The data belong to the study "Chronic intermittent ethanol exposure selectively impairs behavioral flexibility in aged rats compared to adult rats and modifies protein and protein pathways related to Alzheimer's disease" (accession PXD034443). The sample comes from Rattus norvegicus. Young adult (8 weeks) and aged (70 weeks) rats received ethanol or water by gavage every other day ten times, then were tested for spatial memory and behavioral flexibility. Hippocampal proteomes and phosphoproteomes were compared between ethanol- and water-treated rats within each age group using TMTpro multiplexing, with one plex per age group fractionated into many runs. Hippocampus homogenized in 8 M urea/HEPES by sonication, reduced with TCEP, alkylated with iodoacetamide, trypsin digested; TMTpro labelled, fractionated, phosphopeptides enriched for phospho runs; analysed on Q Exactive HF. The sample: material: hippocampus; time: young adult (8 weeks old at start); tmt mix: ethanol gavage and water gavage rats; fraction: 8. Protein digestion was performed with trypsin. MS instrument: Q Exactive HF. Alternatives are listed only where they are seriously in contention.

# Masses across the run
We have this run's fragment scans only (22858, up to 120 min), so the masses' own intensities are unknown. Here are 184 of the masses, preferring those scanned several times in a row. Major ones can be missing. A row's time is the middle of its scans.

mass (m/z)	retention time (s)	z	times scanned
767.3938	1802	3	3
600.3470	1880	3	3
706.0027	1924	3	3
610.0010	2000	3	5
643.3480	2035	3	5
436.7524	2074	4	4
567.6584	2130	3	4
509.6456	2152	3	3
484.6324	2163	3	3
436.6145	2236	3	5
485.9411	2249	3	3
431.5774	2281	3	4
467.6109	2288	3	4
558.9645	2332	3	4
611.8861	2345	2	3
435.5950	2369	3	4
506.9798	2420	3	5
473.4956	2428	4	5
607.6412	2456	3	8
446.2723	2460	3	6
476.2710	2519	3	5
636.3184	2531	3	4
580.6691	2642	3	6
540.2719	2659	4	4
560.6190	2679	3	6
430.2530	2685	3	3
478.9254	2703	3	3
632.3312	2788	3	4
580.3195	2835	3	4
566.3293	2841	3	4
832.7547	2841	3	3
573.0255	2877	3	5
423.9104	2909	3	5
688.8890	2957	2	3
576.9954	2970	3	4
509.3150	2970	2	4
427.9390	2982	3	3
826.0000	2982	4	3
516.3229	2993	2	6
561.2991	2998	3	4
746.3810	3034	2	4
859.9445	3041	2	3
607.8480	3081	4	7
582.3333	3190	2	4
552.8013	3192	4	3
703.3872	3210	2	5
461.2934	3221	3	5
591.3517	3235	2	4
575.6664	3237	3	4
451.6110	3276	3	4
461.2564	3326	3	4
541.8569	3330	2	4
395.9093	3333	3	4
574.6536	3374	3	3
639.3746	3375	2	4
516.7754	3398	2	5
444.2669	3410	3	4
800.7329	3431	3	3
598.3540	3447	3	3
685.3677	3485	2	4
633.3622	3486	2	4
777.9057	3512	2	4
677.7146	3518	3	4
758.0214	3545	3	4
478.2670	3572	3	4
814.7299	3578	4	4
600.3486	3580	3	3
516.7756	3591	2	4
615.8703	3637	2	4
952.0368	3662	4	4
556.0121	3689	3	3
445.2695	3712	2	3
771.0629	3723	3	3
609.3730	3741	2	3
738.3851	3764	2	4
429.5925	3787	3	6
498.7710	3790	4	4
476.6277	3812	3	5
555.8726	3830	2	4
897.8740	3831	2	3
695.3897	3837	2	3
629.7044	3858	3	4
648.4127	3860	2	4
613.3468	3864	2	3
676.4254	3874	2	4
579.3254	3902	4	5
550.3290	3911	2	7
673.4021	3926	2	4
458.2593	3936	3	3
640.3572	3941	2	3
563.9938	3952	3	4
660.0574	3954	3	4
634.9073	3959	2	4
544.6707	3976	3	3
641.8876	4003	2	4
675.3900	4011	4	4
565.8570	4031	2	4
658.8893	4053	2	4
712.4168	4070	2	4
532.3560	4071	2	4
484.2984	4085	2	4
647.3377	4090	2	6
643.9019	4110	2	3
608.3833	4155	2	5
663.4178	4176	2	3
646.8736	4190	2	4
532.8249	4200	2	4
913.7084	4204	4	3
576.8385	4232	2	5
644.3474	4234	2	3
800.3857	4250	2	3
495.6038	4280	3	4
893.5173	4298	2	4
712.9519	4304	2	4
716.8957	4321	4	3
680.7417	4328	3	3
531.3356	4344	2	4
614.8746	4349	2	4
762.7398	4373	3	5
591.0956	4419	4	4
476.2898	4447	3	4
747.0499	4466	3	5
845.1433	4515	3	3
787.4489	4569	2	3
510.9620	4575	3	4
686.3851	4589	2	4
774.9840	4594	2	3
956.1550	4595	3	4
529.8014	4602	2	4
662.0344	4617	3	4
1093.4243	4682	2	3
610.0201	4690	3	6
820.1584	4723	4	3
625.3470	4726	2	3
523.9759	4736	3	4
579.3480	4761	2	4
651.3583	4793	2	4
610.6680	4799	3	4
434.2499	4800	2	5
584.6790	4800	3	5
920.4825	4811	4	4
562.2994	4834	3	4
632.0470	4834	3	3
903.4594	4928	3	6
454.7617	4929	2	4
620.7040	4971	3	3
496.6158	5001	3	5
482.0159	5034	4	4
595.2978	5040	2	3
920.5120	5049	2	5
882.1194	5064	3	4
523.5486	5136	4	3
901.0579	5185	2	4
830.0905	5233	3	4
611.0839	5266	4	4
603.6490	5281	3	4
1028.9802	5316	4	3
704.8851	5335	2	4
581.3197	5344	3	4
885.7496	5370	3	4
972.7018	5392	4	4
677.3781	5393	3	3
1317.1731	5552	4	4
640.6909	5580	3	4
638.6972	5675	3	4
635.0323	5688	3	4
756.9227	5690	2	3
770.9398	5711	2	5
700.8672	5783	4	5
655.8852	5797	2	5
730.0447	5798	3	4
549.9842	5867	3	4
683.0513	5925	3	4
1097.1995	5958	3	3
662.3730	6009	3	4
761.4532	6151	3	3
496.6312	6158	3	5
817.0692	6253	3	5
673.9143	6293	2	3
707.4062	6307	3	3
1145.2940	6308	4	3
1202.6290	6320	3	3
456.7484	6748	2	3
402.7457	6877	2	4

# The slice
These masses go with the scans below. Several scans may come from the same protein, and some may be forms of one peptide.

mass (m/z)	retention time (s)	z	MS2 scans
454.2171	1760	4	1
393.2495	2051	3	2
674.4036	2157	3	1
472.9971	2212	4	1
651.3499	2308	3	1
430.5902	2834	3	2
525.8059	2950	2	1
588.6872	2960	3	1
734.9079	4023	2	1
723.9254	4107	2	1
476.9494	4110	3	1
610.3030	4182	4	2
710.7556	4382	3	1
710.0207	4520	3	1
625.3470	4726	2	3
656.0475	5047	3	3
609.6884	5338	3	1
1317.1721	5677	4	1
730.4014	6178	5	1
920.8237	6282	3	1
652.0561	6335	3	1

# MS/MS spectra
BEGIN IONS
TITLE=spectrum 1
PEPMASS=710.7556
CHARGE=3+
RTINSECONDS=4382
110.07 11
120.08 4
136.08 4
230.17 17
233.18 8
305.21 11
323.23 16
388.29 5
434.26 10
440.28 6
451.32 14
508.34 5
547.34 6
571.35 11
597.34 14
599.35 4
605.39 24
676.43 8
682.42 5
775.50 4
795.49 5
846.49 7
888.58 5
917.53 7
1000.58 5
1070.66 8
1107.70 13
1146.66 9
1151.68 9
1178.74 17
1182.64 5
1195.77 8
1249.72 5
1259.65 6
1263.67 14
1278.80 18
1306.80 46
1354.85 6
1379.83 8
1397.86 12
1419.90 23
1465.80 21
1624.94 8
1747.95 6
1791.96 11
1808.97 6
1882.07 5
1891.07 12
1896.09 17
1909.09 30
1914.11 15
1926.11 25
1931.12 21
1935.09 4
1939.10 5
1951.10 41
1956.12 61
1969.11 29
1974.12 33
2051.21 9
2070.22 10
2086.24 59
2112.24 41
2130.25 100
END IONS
Top hit: [TMTpro]-ELSDIAH[Oxidation]RIVAPGK[TMTpro]
Estimated probability: 35%
Protein: a variant or close relative of Fructose-bisphosphate aldolase A (Aldoa, P05065), if the peptide is right
Fragment matches:
H immonium 110.07
cleaved tag 305.21
b1 434.26
y1 451.32
y2 508.34
b2 547.34
y3 605.39
y4 676.43
y5 775.50
y6 888.58
precursor 2130.25

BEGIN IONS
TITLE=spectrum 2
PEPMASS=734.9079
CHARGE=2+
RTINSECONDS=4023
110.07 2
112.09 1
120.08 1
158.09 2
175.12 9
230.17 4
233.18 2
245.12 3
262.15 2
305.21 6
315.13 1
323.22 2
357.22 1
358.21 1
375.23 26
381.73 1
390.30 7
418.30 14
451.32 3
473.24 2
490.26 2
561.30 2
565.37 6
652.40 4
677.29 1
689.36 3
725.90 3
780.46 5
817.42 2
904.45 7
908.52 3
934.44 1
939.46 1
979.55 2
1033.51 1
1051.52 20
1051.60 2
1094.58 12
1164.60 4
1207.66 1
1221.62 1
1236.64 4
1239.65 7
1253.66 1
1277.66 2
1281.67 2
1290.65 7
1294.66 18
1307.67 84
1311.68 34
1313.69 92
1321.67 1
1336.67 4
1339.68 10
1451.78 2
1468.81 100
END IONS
Top hit: [TMTpro]-IFSQQADLSR
Estimated probability: 99%
Protein: Serine protease inhibitor A3K (Serpina3k, P05545)
Fragment matches:
R-NH3 immonium 112.09
F immonium 120.08
y1-NH3 158.09
y1 175.12
y2-NH3 245.12
y2 262.15
cleaved tag 305.21
QAD internal 315.13
y3-H2O 357.22
y3-NH3 358.21
y3 375.23
a1 390.30
b1 418.30
y4-NH3 473.24
y4 490.26
y5 561.30
b2 565.37
b3 652.40
y6 689.36
precursor-H2O²⁺ 725.90
b4 780.46
y7 817.42
y8 904.45
b5 908.52
b6 979.55
y9-H2O 1033.51
y9 1051.52
b7 1094.58
b8 1207.66
b9-NH3 1277.66
precursor 1468.81

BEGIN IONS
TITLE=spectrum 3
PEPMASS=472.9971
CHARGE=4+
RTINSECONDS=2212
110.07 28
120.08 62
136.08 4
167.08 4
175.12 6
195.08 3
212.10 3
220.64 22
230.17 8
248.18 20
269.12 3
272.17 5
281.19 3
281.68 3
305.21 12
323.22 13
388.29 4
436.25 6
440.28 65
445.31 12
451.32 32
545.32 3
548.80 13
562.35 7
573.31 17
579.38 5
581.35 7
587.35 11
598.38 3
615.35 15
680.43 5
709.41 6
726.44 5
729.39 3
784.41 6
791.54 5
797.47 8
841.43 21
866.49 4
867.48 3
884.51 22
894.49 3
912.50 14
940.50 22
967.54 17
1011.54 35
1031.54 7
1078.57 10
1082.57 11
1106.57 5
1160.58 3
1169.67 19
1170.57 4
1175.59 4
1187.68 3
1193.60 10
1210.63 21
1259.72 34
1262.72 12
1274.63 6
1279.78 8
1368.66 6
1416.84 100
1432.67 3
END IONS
Top hit: [TMTpro]-YFNEM[Oxidation]SAQGLRPR
Estimated probability: 99%
Protein: Coiled-coil domain containing 6 (Ccdc6, D4AEK9)
Fragment matches:
F immonium 120.08
Y immonium 136.08
y1 175.12
y2 272.17
cleaved tag 305.21
a1 440.28
y5-NH3 581.35
a2 587.35
y5 598.38
b2 615.35
y6-NH3 709.41
y6 726.44
b3 729.39
y7 797.47
y8-H2O 866.49
y8-NH3 867.48
y8 884.51
y9-CH4SO 967.54
y9 1031.54
y10 1160.58
y11-CH4SO 1210.63
y11 1274.63

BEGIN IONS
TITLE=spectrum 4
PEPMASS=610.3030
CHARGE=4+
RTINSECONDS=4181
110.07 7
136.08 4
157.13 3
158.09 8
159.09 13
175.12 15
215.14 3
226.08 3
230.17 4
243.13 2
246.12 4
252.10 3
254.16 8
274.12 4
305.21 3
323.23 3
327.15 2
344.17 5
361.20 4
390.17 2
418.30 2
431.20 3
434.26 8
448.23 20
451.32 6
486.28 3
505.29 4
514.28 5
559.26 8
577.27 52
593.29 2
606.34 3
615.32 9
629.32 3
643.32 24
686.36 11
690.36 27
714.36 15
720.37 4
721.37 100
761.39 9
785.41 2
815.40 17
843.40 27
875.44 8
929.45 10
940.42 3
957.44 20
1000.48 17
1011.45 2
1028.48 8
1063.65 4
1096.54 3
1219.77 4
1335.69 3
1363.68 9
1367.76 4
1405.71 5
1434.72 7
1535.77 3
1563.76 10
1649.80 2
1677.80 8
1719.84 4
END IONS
Top hit: [TMTpro]-EATDPRPYEAENAIESWR
Estimated probability: 99%
Protein: F-actin-capping protein subunit alpha-2 (Capza2, Q3T1K5)
Fragment matches:
Y immonium 136.08
y1-NH3 158.09
W immonium 159.09
y1 175.12
IE-CO internal 215.14
IE internal 243.13
SW-CO internal 246.12
PR internal 254.16
SW internal 274.12
cleaved tag 305.21
y2-NH3 344.17
y2 361.20
PYE internal 390.17
y3-NH3 431.20
b1 434.26
y3 448.23
b2 505.29
PRPY internal 514.28
y4-H2O 559.26
y4 577.27
b3 606.34
PRPYE internal 643.32
y5 690.36
PRPYEA internal 714.36
b4 721.37
y6 761.39
y7 875.44
a9 1335.69
b9 1363.68
b10 1434.72
a11 1535.77
b11 1563.76
a12 1649.80
b12 1677.80

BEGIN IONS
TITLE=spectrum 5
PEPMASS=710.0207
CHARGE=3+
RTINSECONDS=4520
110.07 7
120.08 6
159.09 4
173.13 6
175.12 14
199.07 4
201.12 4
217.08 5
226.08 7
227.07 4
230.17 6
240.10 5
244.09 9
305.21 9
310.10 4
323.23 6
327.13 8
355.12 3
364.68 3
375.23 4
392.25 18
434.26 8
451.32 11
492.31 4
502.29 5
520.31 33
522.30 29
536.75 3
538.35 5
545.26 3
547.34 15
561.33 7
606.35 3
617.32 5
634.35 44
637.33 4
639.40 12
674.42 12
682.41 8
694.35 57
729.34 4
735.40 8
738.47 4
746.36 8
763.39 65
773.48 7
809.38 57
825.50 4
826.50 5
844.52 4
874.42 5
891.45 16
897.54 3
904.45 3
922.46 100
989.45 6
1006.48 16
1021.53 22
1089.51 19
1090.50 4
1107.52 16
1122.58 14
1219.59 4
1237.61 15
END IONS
Top hit: [TMTpro]-SQNEQDTVLDGDFTVR
Estimated probability: 99%
Protein: Inter alpha-trypsin inhibitor, heavy chain 4 (Itih4, F7EYF5)
Fragment matches:
F immonium 120.08
TV-CO internal 173.13
y1 175.12
DT-H2O internal 199.07
TV internal 201.12
DT internal 217.08
NE-H2O internal 226.08
NE internal 244.09
cleaved tag 305.21
y3 375.23
b1 392.25
a2 492.31
b2-H2O 502.29
b2 520.31
y4 522.30
a3 606.35
b3-NH3 617.32
b3 634.35
y5 637.33
y6 694.35
a4 735.40
b4-NH3 746.36
b4 763.39
y7 809.38
b5-NH3 874.42
b5 891.45
y8-H2O 904.45
y8 922.46
b6-NH3 989.45
b6 1006.48
y9 1021.53
b7-H2O 1089.51
b7-NH3 1090.50
b7 1107.52
y10 1122.58
y11-H2O 1219.59
y11 1237.61

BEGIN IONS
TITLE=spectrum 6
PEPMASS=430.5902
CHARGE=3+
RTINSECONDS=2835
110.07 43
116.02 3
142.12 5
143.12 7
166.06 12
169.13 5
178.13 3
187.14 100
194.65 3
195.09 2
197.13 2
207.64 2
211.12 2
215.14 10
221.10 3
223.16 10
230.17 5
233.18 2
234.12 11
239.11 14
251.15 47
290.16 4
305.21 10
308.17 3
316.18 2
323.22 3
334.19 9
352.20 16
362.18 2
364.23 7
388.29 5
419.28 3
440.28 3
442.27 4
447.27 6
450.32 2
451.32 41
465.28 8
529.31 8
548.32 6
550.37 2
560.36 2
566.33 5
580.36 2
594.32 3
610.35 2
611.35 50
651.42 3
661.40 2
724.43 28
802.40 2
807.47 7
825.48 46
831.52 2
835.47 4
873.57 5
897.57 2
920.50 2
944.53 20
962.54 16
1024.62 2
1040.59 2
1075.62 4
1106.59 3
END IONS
Top hit: TLLHTLC[Carbamidomethyl]K[TMTpro]
Estimated probability: 99%
Protein: Cytoskeleton-associated protein 5 (Ckap5, A0A8I6ALB1)
Fragment matches:
H immonium 110.07
a2 187.14
b2-H2O 197.13
HT-CO internal 211.12
b2 215.14
HT-H2O internal 221.10
LH-CO internal 223.16
HT internal 239.11
LH internal 251.15
cleaved tag 305.21
LHT-H2O internal 334.19
LHT internal 352.20
LLH internal 364.23
b4-H2O 447.27
y1 451.32
b4 465.28
y6-H2O²⁺ 529.31
b5-H2O 548.32
b5 566.33
y2-NH3 594.32
y2 611.35
b6-H2O 661.40
y3 724.43
y4-H2O 807.47
y4 825.48
y5-H2O 944.53
y5 962.54
y6 1075.62

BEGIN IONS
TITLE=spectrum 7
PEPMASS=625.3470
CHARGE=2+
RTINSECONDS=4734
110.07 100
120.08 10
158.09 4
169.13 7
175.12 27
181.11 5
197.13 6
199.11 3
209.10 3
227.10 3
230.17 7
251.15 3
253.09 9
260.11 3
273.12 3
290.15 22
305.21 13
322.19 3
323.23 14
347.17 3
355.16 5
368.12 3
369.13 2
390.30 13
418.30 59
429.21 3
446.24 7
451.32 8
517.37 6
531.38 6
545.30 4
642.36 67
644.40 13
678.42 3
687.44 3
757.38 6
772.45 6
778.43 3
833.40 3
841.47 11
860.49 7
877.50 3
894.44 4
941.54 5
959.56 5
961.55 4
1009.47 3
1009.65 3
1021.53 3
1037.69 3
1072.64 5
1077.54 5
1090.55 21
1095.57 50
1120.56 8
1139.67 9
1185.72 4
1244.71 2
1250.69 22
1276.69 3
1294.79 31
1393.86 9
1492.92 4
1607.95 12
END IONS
Top hit: no confident match

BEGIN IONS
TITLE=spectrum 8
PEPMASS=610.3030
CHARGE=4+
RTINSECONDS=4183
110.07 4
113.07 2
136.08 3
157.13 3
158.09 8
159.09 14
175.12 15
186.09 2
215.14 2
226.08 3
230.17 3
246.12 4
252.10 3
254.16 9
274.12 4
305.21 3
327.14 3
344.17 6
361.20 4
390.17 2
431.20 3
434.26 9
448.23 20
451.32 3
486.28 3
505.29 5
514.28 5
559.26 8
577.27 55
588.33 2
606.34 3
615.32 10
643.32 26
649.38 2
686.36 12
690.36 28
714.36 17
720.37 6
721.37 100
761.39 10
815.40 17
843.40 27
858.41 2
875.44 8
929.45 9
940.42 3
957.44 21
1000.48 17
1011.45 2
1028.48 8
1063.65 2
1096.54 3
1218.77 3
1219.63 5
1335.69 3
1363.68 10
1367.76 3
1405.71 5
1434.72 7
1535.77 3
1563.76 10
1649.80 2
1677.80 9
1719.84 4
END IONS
The same precursor as scan 4 and at about the same time. The peaks in common include scan 4's b12, y1, y2, y3, y4, y5, y6 and y7.
Top hit: [TMTpro]-EATDPRPYEAENAIESWR
Estimated probability: 99%
Protein: F-actin-capping protein subunit alpha-2 (Capza2, Q3T1K5)
Fragment matches:
Y immonium 136.08
y1-NH3 158.09
W immonium 159.09
y1 175.12
NA internal 186.09
SW-CO internal 246.12
PR internal 254.16
SW internal 274.12
cleaved tag 305.21
y2-NH3 344.17
y2 361.20
PYE internal 390.17
y3-NH3 431.20
b1 434.26
y3 448.23
b2 505.29
PRPY internal 514.28
y4-H2O 559.26
y4 577.27
b3-H2O 588.33
b3 606.34
PRPYE internal 643.32
y5 690.36
PRPYEA internal 714.36
b4 721.37
y6 761.39
y7-NH3 858.41
y7 875.44
a9 1335.69
b9 1363.68
b10 1434.72
a11 1535.77
b11 1563.76
a12 1649.80
b12 1677.80

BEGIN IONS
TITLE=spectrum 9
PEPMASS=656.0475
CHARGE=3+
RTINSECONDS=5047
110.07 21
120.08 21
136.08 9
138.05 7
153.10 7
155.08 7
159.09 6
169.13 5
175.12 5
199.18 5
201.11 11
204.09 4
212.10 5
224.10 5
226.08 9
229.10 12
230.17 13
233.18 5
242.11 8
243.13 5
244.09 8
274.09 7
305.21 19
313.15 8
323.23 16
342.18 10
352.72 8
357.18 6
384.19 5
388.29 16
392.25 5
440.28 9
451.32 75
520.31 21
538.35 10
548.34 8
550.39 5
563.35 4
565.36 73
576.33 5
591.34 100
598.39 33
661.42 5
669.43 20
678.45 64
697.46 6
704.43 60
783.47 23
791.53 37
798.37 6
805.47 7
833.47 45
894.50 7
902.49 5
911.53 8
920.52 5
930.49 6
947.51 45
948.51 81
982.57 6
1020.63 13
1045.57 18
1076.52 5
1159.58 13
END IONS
Top hit: [TMTpro]-SGAALENPMLLNK[TMTpro]
Estimated probability: 99%
Protein: Ubiquitin-like modifier-activating enzyme ATG7 (Atg7, Q641Y5)
Fragment matches:
PM-CO internal 201.11
NP internal 212.10
EN-H2O internal 226.08
PM internal 229.10
LE internal 243.13
EN internal 244.09
cleaved tag 305.21
PML internal 342.18
LEN internal 357.18
b1 392.25
y1 451.32
b3 520.31
y2-NH3 548.34
a4 563.35
y2 565.36
b4 591.34
y3-NH3 661.42
y3 678.45
b5 704.43
y4 791.53
a6 805.47
b6 833.47
b7-NH3 930.49
b7 947.51

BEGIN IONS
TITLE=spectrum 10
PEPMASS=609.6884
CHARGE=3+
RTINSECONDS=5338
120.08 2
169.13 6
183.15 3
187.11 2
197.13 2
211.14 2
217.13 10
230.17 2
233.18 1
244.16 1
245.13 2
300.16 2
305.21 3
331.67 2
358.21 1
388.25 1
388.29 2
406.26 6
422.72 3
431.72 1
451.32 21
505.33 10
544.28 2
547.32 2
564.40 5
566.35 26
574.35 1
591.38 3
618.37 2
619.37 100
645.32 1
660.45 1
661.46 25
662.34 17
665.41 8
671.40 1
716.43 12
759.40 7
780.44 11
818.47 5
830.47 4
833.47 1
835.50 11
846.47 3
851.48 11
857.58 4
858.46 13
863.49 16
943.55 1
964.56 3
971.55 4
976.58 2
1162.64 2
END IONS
Top hit: [TMTpro]-TVNPFLADVDK[TMTpro]
Estimated probability: 99%
Protein: Cytoskeleton-associated protein 5 (Ckap5, A0A8I6ALB1)
Fragment matches:
F immonium 120.08
PF-CO internal 217.13
PF internal 245.13
LAD internal 300.16
cleaved tag 305.21
PFL internal 358.21
b1 406.26
y1 451.32
b2 505.33
PFLAD internal 544.28
y7-H2O²⁺ 547.32
y2 566.35
a3 591.38
b3 619.37
y3 665.41
b4 716.43
y4 780.44
y5-H2O 833.47
a5 835.50
b5-NH3 846.47
y5 851.48
b5 863.49
y6 964.56
b6 976.58
b8 1162.64

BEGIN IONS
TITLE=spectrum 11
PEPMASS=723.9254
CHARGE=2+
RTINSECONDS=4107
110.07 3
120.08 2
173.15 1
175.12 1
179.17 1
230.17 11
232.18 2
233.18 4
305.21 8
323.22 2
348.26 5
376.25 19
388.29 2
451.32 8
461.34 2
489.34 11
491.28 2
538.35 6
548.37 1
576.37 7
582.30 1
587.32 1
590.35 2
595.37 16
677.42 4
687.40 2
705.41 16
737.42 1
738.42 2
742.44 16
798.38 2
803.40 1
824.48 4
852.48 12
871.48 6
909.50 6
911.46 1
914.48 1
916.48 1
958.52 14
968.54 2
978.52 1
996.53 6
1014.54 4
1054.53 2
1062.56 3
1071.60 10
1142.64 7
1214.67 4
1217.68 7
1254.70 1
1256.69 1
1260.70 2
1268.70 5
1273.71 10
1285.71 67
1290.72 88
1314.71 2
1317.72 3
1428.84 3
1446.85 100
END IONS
Top hit: [TMTpro]-ALSEFGSK[TMTpro]
Estimated probability: 99%
Protein: Cytoskeleton-associated protein 5 (Ckap5, A0A8I6ALB1)
Fragment matches:
F immonium 120.08
cleaved tag 305.21
a1 348.26
b1 376.25
y1 451.32
a2 461.34
b2 489.34
y2 538.35
a3 548.37
b3 576.37
y3 595.37
a4 677.42
b4-H2O 687.40
b4 705.41
y4 742.44
a5 824.48
b5 852.48
y5 871.48
b6 909.50
y6 958.52
a7 968.54
b7-H2O 978.52
b7 996.53
y7 1071.60
precursor 1446.85

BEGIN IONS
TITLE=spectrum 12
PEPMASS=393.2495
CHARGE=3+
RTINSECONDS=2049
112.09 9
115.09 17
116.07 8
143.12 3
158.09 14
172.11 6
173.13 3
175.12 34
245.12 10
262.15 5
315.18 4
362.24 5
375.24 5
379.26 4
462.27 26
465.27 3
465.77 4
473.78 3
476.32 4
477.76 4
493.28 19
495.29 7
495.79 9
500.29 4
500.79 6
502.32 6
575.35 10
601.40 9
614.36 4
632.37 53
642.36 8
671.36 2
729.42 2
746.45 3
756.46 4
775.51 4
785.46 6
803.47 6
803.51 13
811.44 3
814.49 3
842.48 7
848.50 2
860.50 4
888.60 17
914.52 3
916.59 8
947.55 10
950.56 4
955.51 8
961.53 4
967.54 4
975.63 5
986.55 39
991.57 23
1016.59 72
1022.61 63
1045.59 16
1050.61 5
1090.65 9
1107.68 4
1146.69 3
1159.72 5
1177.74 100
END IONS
Top hit: [TMTpro]-GIATRLSR
Estimated probability: 95%
Protein: Connector enhancer of kinase suppressor of Ras 1 (Cnksr1, A0A8I6AN25)
Fragment matches:
R-NH3 immonium 112.09
y1-NH3 158.09
y1 175.12
y2-NH3 245.12
y2 262.15
b1 362.24
y3 375.24
b7²⁺ 502.32
a5 775.51
b5 803.51
a6 888.60
b6 916.59
precursor 1177.74

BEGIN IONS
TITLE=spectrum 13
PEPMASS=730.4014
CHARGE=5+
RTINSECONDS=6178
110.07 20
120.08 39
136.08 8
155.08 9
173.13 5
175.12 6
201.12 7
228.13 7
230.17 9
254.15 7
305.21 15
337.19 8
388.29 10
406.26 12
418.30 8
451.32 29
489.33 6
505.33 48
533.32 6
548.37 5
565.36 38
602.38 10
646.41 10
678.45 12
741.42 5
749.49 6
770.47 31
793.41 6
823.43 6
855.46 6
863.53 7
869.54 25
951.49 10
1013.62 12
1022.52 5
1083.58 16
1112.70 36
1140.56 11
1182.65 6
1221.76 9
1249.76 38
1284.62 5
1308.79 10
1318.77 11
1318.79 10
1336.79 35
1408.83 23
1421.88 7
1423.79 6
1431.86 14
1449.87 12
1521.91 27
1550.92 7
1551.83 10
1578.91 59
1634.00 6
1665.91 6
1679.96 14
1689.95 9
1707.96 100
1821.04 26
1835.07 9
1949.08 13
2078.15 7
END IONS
Top hit: [TMTpro]-TVPPAVPGVTFLSGGQSEEEASINLNAINK[TMTpro]
Estimated probability: 90%
Protein: Fructose-bisphosphate aldolase A (Aldoa, P05065)
Fragment matches:
F immonium 120.08
VPG internal 254.15
cleaved tag 305.21
b1 406.26
y1 451.32
b2 505.33
y2 565.36
b3 602.38
y3 678.45
y4 749.49
b5 770.47
y5 863.53
b6 869.54

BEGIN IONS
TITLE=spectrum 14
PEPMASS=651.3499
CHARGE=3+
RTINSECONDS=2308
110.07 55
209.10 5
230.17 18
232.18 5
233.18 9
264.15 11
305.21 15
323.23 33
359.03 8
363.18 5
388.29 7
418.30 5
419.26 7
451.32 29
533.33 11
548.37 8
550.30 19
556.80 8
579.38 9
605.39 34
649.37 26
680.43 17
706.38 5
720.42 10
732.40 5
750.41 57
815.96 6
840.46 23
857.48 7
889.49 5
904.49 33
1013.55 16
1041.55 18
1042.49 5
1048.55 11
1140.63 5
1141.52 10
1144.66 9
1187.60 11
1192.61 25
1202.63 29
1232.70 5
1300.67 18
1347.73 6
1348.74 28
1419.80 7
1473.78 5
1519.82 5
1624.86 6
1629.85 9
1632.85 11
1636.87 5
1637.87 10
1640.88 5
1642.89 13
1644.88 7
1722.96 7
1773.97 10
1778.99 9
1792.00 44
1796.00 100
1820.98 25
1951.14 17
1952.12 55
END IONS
Top hit: [TMTpro]-NMVTPGHAC[Carbamidomethyl]TQK[TMTpro]
Estimated probability: 99%
Protein: Fructose-bisphosphate aldolase A (Aldoa, P05065)
Fragment matches:
H immonium 110.07
cleaved tag 305.21
PGHA internal 363.18
b1 419.26
y1 451.32
b2 550.30
b8²⁺ 556.80
y2 579.38
b3 649.37
y3 680.43
b4-H2O 732.40
b4 750.41
y4 840.46
b6 904.49
a7 1013.55
b7 1041.55
y6 1048.55
y8 1202.63

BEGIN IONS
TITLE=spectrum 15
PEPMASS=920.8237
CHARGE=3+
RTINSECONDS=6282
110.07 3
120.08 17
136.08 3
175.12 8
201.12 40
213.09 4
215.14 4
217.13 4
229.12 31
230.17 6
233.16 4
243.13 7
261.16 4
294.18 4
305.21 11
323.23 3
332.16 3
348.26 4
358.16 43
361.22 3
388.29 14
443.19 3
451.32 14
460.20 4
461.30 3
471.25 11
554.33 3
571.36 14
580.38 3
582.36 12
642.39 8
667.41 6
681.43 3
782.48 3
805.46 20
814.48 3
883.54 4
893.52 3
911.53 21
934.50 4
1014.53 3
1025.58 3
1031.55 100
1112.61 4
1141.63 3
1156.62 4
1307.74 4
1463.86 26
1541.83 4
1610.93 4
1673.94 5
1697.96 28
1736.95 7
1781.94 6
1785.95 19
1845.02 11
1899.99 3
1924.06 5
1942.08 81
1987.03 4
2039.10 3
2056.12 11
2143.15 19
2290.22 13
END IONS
Top hit: DLELFSNPFSFK[TMTpro]PEYAPISVR
Estimated probability: 99%
Protein: RCG25289 (Epm2aip1, A6I3J2)
Fragment matches:
F immonium 120.08
Y immonium 136.08
y1 175.12
a2 201.12
LE-CO internal 215.14
b2 229.12
LF-CO internal 233.16
LE internal 243.13
LF internal 261.16
cleaved tag 305.21
PFS internal 332.16
b3 358.16
y3 361.22
b4 471.25
y5-NH3 554.33
y5 571.36
FK[TMTpro] internal 580.38
y6 642.39
SFK[TMTpro] internal 667.41
y7 805.46
FSFK[TMTpro] internal 814.48
PFSFK[TMTpro] internal 911.53
y8 934.50
y9-NH3 1014.53
y9 1031.55
y10 1463.86
y11 1610.93
y12 1697.96
y13 1845.02
y14-H2O 1924.06
y14 1942.08
y15-NH3 2039.10
y15 2056.12
y16 2143.15
y17 2290.22

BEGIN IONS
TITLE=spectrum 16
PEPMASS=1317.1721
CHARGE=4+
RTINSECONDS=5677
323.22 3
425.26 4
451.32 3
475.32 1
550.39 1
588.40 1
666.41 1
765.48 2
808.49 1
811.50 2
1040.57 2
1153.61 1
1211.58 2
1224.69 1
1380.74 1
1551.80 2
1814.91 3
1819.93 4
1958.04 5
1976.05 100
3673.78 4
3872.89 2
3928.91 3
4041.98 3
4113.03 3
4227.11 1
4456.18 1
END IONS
Top hit: no reliable match

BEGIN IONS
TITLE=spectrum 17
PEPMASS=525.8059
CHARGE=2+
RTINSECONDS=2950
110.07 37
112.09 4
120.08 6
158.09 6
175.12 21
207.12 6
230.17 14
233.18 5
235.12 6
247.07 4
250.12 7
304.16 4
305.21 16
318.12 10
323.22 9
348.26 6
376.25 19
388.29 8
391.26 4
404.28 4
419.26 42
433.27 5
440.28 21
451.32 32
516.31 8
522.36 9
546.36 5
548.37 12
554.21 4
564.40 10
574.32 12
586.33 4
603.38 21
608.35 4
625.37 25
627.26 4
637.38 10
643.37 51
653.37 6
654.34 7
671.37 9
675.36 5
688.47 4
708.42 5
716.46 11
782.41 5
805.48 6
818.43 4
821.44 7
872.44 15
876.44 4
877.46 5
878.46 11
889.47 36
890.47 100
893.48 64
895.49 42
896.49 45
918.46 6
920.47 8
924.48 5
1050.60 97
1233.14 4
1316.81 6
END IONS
Top hit: [TMTpro]-AGLGLC[Carbamidomethyl]R
Estimated probability: 90%
Protein: RCG25289 (Epm2aip1, A6I3J2)
Fragment matches:
R-NH3 immonium 112.09
y1-NH3 158.09
y1 175.12
cleaved tag 305.21
y2-NH3 318.12
a1 348.26
b1 376.25
b2 433.27
b3 546.36
b4 603.38
y6 675.36
a5 688.47
b5 716.46
precursor 1050.60

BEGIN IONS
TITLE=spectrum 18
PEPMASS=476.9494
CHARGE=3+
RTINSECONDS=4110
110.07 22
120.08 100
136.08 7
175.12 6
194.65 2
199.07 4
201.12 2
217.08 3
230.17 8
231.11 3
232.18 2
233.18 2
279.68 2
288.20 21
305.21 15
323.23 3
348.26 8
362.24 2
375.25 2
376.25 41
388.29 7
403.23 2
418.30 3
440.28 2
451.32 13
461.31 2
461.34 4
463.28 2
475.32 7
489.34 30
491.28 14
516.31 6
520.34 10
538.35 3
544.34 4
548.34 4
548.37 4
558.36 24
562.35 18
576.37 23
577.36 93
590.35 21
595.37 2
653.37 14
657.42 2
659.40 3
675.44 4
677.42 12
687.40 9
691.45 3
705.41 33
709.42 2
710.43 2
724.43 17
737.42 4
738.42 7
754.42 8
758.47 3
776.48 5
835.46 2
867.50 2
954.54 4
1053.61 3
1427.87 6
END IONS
Top hit: unidentified

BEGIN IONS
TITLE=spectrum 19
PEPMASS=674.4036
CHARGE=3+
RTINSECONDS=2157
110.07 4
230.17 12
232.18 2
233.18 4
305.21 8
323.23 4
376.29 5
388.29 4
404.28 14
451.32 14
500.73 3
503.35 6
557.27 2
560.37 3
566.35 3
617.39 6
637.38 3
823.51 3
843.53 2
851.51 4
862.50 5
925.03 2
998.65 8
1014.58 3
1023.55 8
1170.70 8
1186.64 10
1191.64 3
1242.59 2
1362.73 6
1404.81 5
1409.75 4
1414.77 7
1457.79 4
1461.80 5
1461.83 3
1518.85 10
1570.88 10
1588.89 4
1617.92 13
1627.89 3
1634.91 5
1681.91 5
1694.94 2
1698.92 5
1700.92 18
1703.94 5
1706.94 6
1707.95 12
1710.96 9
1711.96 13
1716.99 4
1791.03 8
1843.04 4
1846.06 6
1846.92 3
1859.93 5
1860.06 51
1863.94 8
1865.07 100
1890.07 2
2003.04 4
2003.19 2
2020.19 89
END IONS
Top hit: [TMTpro]-VVGGPHGDK[TMTpro]DK[TMTpro]
Estimated probability: 99%
Protein: Potassium channel tetramerization domain containing 3 (Kctd3, D3ZNX0)
Fragment matches:
H immonium 110.07
cleaved tag 305.21
a1 376.29
b1 404.28
y1 451.32
b2 503.35
b3 560.37
y2 566.35
b4 617.39
a6 823.51
b6 851.51
y3 998.65
b8 1023.55
y5 1170.70
y7 1404.81
y8 1461.83
y9 1518.85
b10 1570.88
y10 1617.92

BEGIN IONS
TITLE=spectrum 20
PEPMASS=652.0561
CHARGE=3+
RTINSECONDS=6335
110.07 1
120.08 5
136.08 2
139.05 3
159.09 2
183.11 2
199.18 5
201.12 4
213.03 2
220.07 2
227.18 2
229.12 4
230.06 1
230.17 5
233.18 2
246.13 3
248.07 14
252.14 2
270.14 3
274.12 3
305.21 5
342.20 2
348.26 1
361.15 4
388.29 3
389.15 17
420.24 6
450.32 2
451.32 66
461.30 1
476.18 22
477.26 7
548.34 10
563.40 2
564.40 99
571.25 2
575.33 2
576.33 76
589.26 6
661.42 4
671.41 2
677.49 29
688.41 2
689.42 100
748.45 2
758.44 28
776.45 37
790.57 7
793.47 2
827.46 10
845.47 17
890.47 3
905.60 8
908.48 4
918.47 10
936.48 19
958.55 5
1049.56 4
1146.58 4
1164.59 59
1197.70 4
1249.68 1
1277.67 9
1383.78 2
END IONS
Top hit: [TMTpro]-DGVISC[Carbamidomethyl]LDLILK[TMTpro]
Estimated probability: 99%
Protein: Cytoskeleton-associated protein 5 (Ckap5, A0A8I6ALB1)
Fragment matches:
IS-H2O internal 183.11
LI-CO internal 199.18
IS internal 201.12
SC[Carbamidomethyl]-CO internal 220.07
LI internal 227.18
LD internal 229.12
SC[Carbamidomethyl]-H2O internal 230.06
C[Carbamidomethyl]L-CO internal 246.13
SC[Carbamidomethyl] internal 248.07
C[Carbamidomethyl]L internal 274.12
cleaved tag 305.21
LDL internal 342.20
ISC[Carbamidomethyl] internal 361.15
C[Carbamidomethyl]LD internal 389.15
b1 420.24
y1 451.32
SC[Carbamidomethyl]LD internal 476.18
b2 477.26
a3 548.34
y2 564.40
b3 576.33
a4 661.42
b4-H2O 671.41
y3 677.49
b4 689.42
a5 748.45
b5-H2O 758.44
b5 776.45
y4 790.57
y5 905.60
a6 908.48
b6-H2O 918.47
b6 936.48
b7 1049.56
b8-H2O 1146.58
b8 1164.59
a9 1249.68
b9 1277.67

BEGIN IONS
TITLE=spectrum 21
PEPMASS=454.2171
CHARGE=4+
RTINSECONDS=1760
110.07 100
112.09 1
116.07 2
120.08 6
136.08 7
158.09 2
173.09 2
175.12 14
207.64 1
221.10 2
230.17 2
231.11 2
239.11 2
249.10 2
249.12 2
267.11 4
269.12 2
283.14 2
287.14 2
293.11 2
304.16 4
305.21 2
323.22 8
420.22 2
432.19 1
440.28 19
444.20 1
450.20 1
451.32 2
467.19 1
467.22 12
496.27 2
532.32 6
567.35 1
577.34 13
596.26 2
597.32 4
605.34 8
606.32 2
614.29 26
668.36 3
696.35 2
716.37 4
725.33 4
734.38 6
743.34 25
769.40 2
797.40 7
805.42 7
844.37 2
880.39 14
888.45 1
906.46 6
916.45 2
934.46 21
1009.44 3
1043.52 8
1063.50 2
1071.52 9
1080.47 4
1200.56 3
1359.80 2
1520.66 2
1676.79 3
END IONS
Top hit: [TMTpro]-HYEAEHEFYER
Estimated probability: 99%
Protein: RCG25289 (Epm2aip1, A6I3J2)
Fragment matches:
H immonium 110.07
R-NH3 immonium 112.09
F immonium 120.08
Y immonium 136.08
y1-NH3 158.09
y1 175.12
EH-CO internal 239.11
EH-H2O internal 249.10
EH internal 267.11
y2-NH3 287.14
YE internal 293.11
y2 304.16
cleaved tag 305.21
y6-NH3²⁺ 432.19
y3-NH3 450.20
EAEH internal 467.19
y3 467.22
a2 577.34
y9-H2O²⁺ 596.26
b2 605.34
y4 614.29
b3-H2O 716.37
y5-H2O 725.33
b3 734.38
y5 743.34
b4 805.42
y6 880.39
a5 906.46
b5-H2O 916.45
b5 934.46
y7 1009.44
a6 1043.52
b6 1071.52
y8 1080.47
b7 1200.56

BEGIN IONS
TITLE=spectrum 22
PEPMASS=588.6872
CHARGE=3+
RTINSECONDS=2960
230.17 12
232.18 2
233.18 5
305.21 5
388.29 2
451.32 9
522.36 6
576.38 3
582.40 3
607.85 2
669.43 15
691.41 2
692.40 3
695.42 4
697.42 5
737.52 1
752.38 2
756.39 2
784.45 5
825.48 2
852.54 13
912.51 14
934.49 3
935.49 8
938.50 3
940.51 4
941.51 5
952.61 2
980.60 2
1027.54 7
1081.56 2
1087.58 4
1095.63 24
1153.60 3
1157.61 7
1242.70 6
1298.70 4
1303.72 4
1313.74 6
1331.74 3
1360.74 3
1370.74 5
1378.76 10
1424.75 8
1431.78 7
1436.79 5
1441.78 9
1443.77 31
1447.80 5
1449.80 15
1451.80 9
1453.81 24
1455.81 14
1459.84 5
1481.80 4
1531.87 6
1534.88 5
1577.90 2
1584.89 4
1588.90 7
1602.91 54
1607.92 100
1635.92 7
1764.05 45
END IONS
Top hit: [TMTpro]-K[TMTpro]DGADFAK[TMTpro]
Estimated probability: 99%
Protein: Fructose-bisphosphate aldolase A (Aldoa, P05065) (or a close relative)
Fragment matches:
cleaved tag 305.21
y1 451.32
y2 522.36
y3 669.43
b1 737.52
y4 784.45
b2 852.54
y6 912.51
a4 952.61
b4 980.60
y7 1027.54
b5 1095.63
b6 1242.70
b7 1313.74
precursor 1764.05

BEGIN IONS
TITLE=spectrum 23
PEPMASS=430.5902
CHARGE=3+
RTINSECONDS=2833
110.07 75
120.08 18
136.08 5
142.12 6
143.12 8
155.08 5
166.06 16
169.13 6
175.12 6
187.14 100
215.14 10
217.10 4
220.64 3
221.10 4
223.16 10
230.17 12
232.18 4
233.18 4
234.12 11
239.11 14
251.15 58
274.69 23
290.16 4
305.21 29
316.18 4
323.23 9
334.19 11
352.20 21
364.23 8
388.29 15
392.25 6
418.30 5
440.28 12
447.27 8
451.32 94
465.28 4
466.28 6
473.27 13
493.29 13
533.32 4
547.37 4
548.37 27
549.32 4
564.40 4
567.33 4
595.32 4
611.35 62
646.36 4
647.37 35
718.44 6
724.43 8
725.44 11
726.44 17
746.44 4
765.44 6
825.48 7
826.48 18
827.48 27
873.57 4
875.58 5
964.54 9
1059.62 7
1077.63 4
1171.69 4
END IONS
The same precursor as scan 6 and at about the same time. Recurring here: scan 6's b2, b4, y1, y2, y3 and y4.
Top hit: TLLHTLC[Carbamidomethyl]K[TMTpro]
Estimated probability: 95%
Protein: Cytoskeleton-associated protein 5 (Ckap5, A0A8I6ALB1)
Fragment matches:
H immonium 110.07
a2 187.14
b2 215.14
cleaved tag 305.21
LHT-H2O internal 334.19
LHT internal 352.20
LLH internal 364.23
b4-H2O 447.27
y1 451.32
b4 465.28
y2 611.35
y3 724.43
y4 825.48
y7-NH3 1171.69

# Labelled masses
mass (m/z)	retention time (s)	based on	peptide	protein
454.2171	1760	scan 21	[TMTpro]-HYEAEHEFYER	Epm2aip1
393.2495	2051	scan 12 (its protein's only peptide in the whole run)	[TMTpro]-GIATRLSR	Cnksr1 (rests on one peptide)
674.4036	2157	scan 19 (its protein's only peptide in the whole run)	[TMTpro]-VVGGPHGDK[TMTpro]DK[TMTpro]	Kctd3 (rests on one peptide)
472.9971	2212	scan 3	[TMTpro]-YFNEM[Oxidation]SAQGLRPR	Ccdc6
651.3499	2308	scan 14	[TMTpro]-NMVTPGHAC[Carbamidomethyl]TQK[TMTpro]	Aldoa
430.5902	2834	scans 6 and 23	TLLHTLC[Carbamidomethyl]K[TMTpro]	Ckap5
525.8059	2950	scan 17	[TMTpro]-AGLGLC[Carbamidomethyl]R	Epm2aip1
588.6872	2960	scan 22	[TMTpro]-K[TMTpro]DGADFAK[TMTpro]	Aldoa (or a close relative)
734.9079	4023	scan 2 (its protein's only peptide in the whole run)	[TMTpro]-IFSQQADLSR	Serpina3k (rests on one peptide)
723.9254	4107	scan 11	[TMTpro]-ALSEFGSK[TMTpro]	Ckap5
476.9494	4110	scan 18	unknown	-
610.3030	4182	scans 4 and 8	[TMTpro]-EATDPRPYEAENAIESWR	Capza2
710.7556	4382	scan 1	[TMTpro]-ELSDIAH[Oxidation]RIVAPGK[TMTpro] (only a guess)	a variant or close relative of Aldoa, if the peptide is right
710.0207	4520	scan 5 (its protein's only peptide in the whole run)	[TMTpro]-SQNEQDTVLDGDFTVR	Itih4 (rests on one peptide)
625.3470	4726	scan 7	unknown	-
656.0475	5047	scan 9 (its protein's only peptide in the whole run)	[TMTpro]-SGAALENPMLLNK[TMTpro]	Atg7 (rests on one peptide)
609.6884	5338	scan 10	[TMTpro]-TVNPFLADVDK[TMTpro]	Ckap5
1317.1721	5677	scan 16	unknown	-
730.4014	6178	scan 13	[TMTpro]-TVPPAVPGVTFLSGGQSEEEASINLNAINK[TMTpro]	Aldoa
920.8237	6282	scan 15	DLELFSNPFSFK[TMTpro]PEYAPISVR	Epm2aip1
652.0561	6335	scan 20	[TMTpro]-DGVISC[Carbamidomethyl]LDLILK[TMTpro]	Ckap5

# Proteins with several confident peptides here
- Scans 6, 10, 11, 20 and 23: 4 peptides of Cytoskeleton-associated protein 5 (Ckap5, A0A8I6ALB1). These scans cover residues 151-158, 474-484, 1236-1247 and 1770-1777 of its 2040 residues.
- Scans 13, 14 and 22: 3 peptides of Fructose-bisphosphate aldolase A (Aldoa, P05065). These scans cover residues 140-147, 232-243 and 260-289 of its 364 residues. 1 of the peptides could also come from a close relative. Scan 1 may belong here too.
- Scans 15, 17 and 21: 3 peptides of RCG25289 (Epm2aip1, A6I3J2). These scans cover residues 57-67, 101-107 and 485-505 of its 640 residues.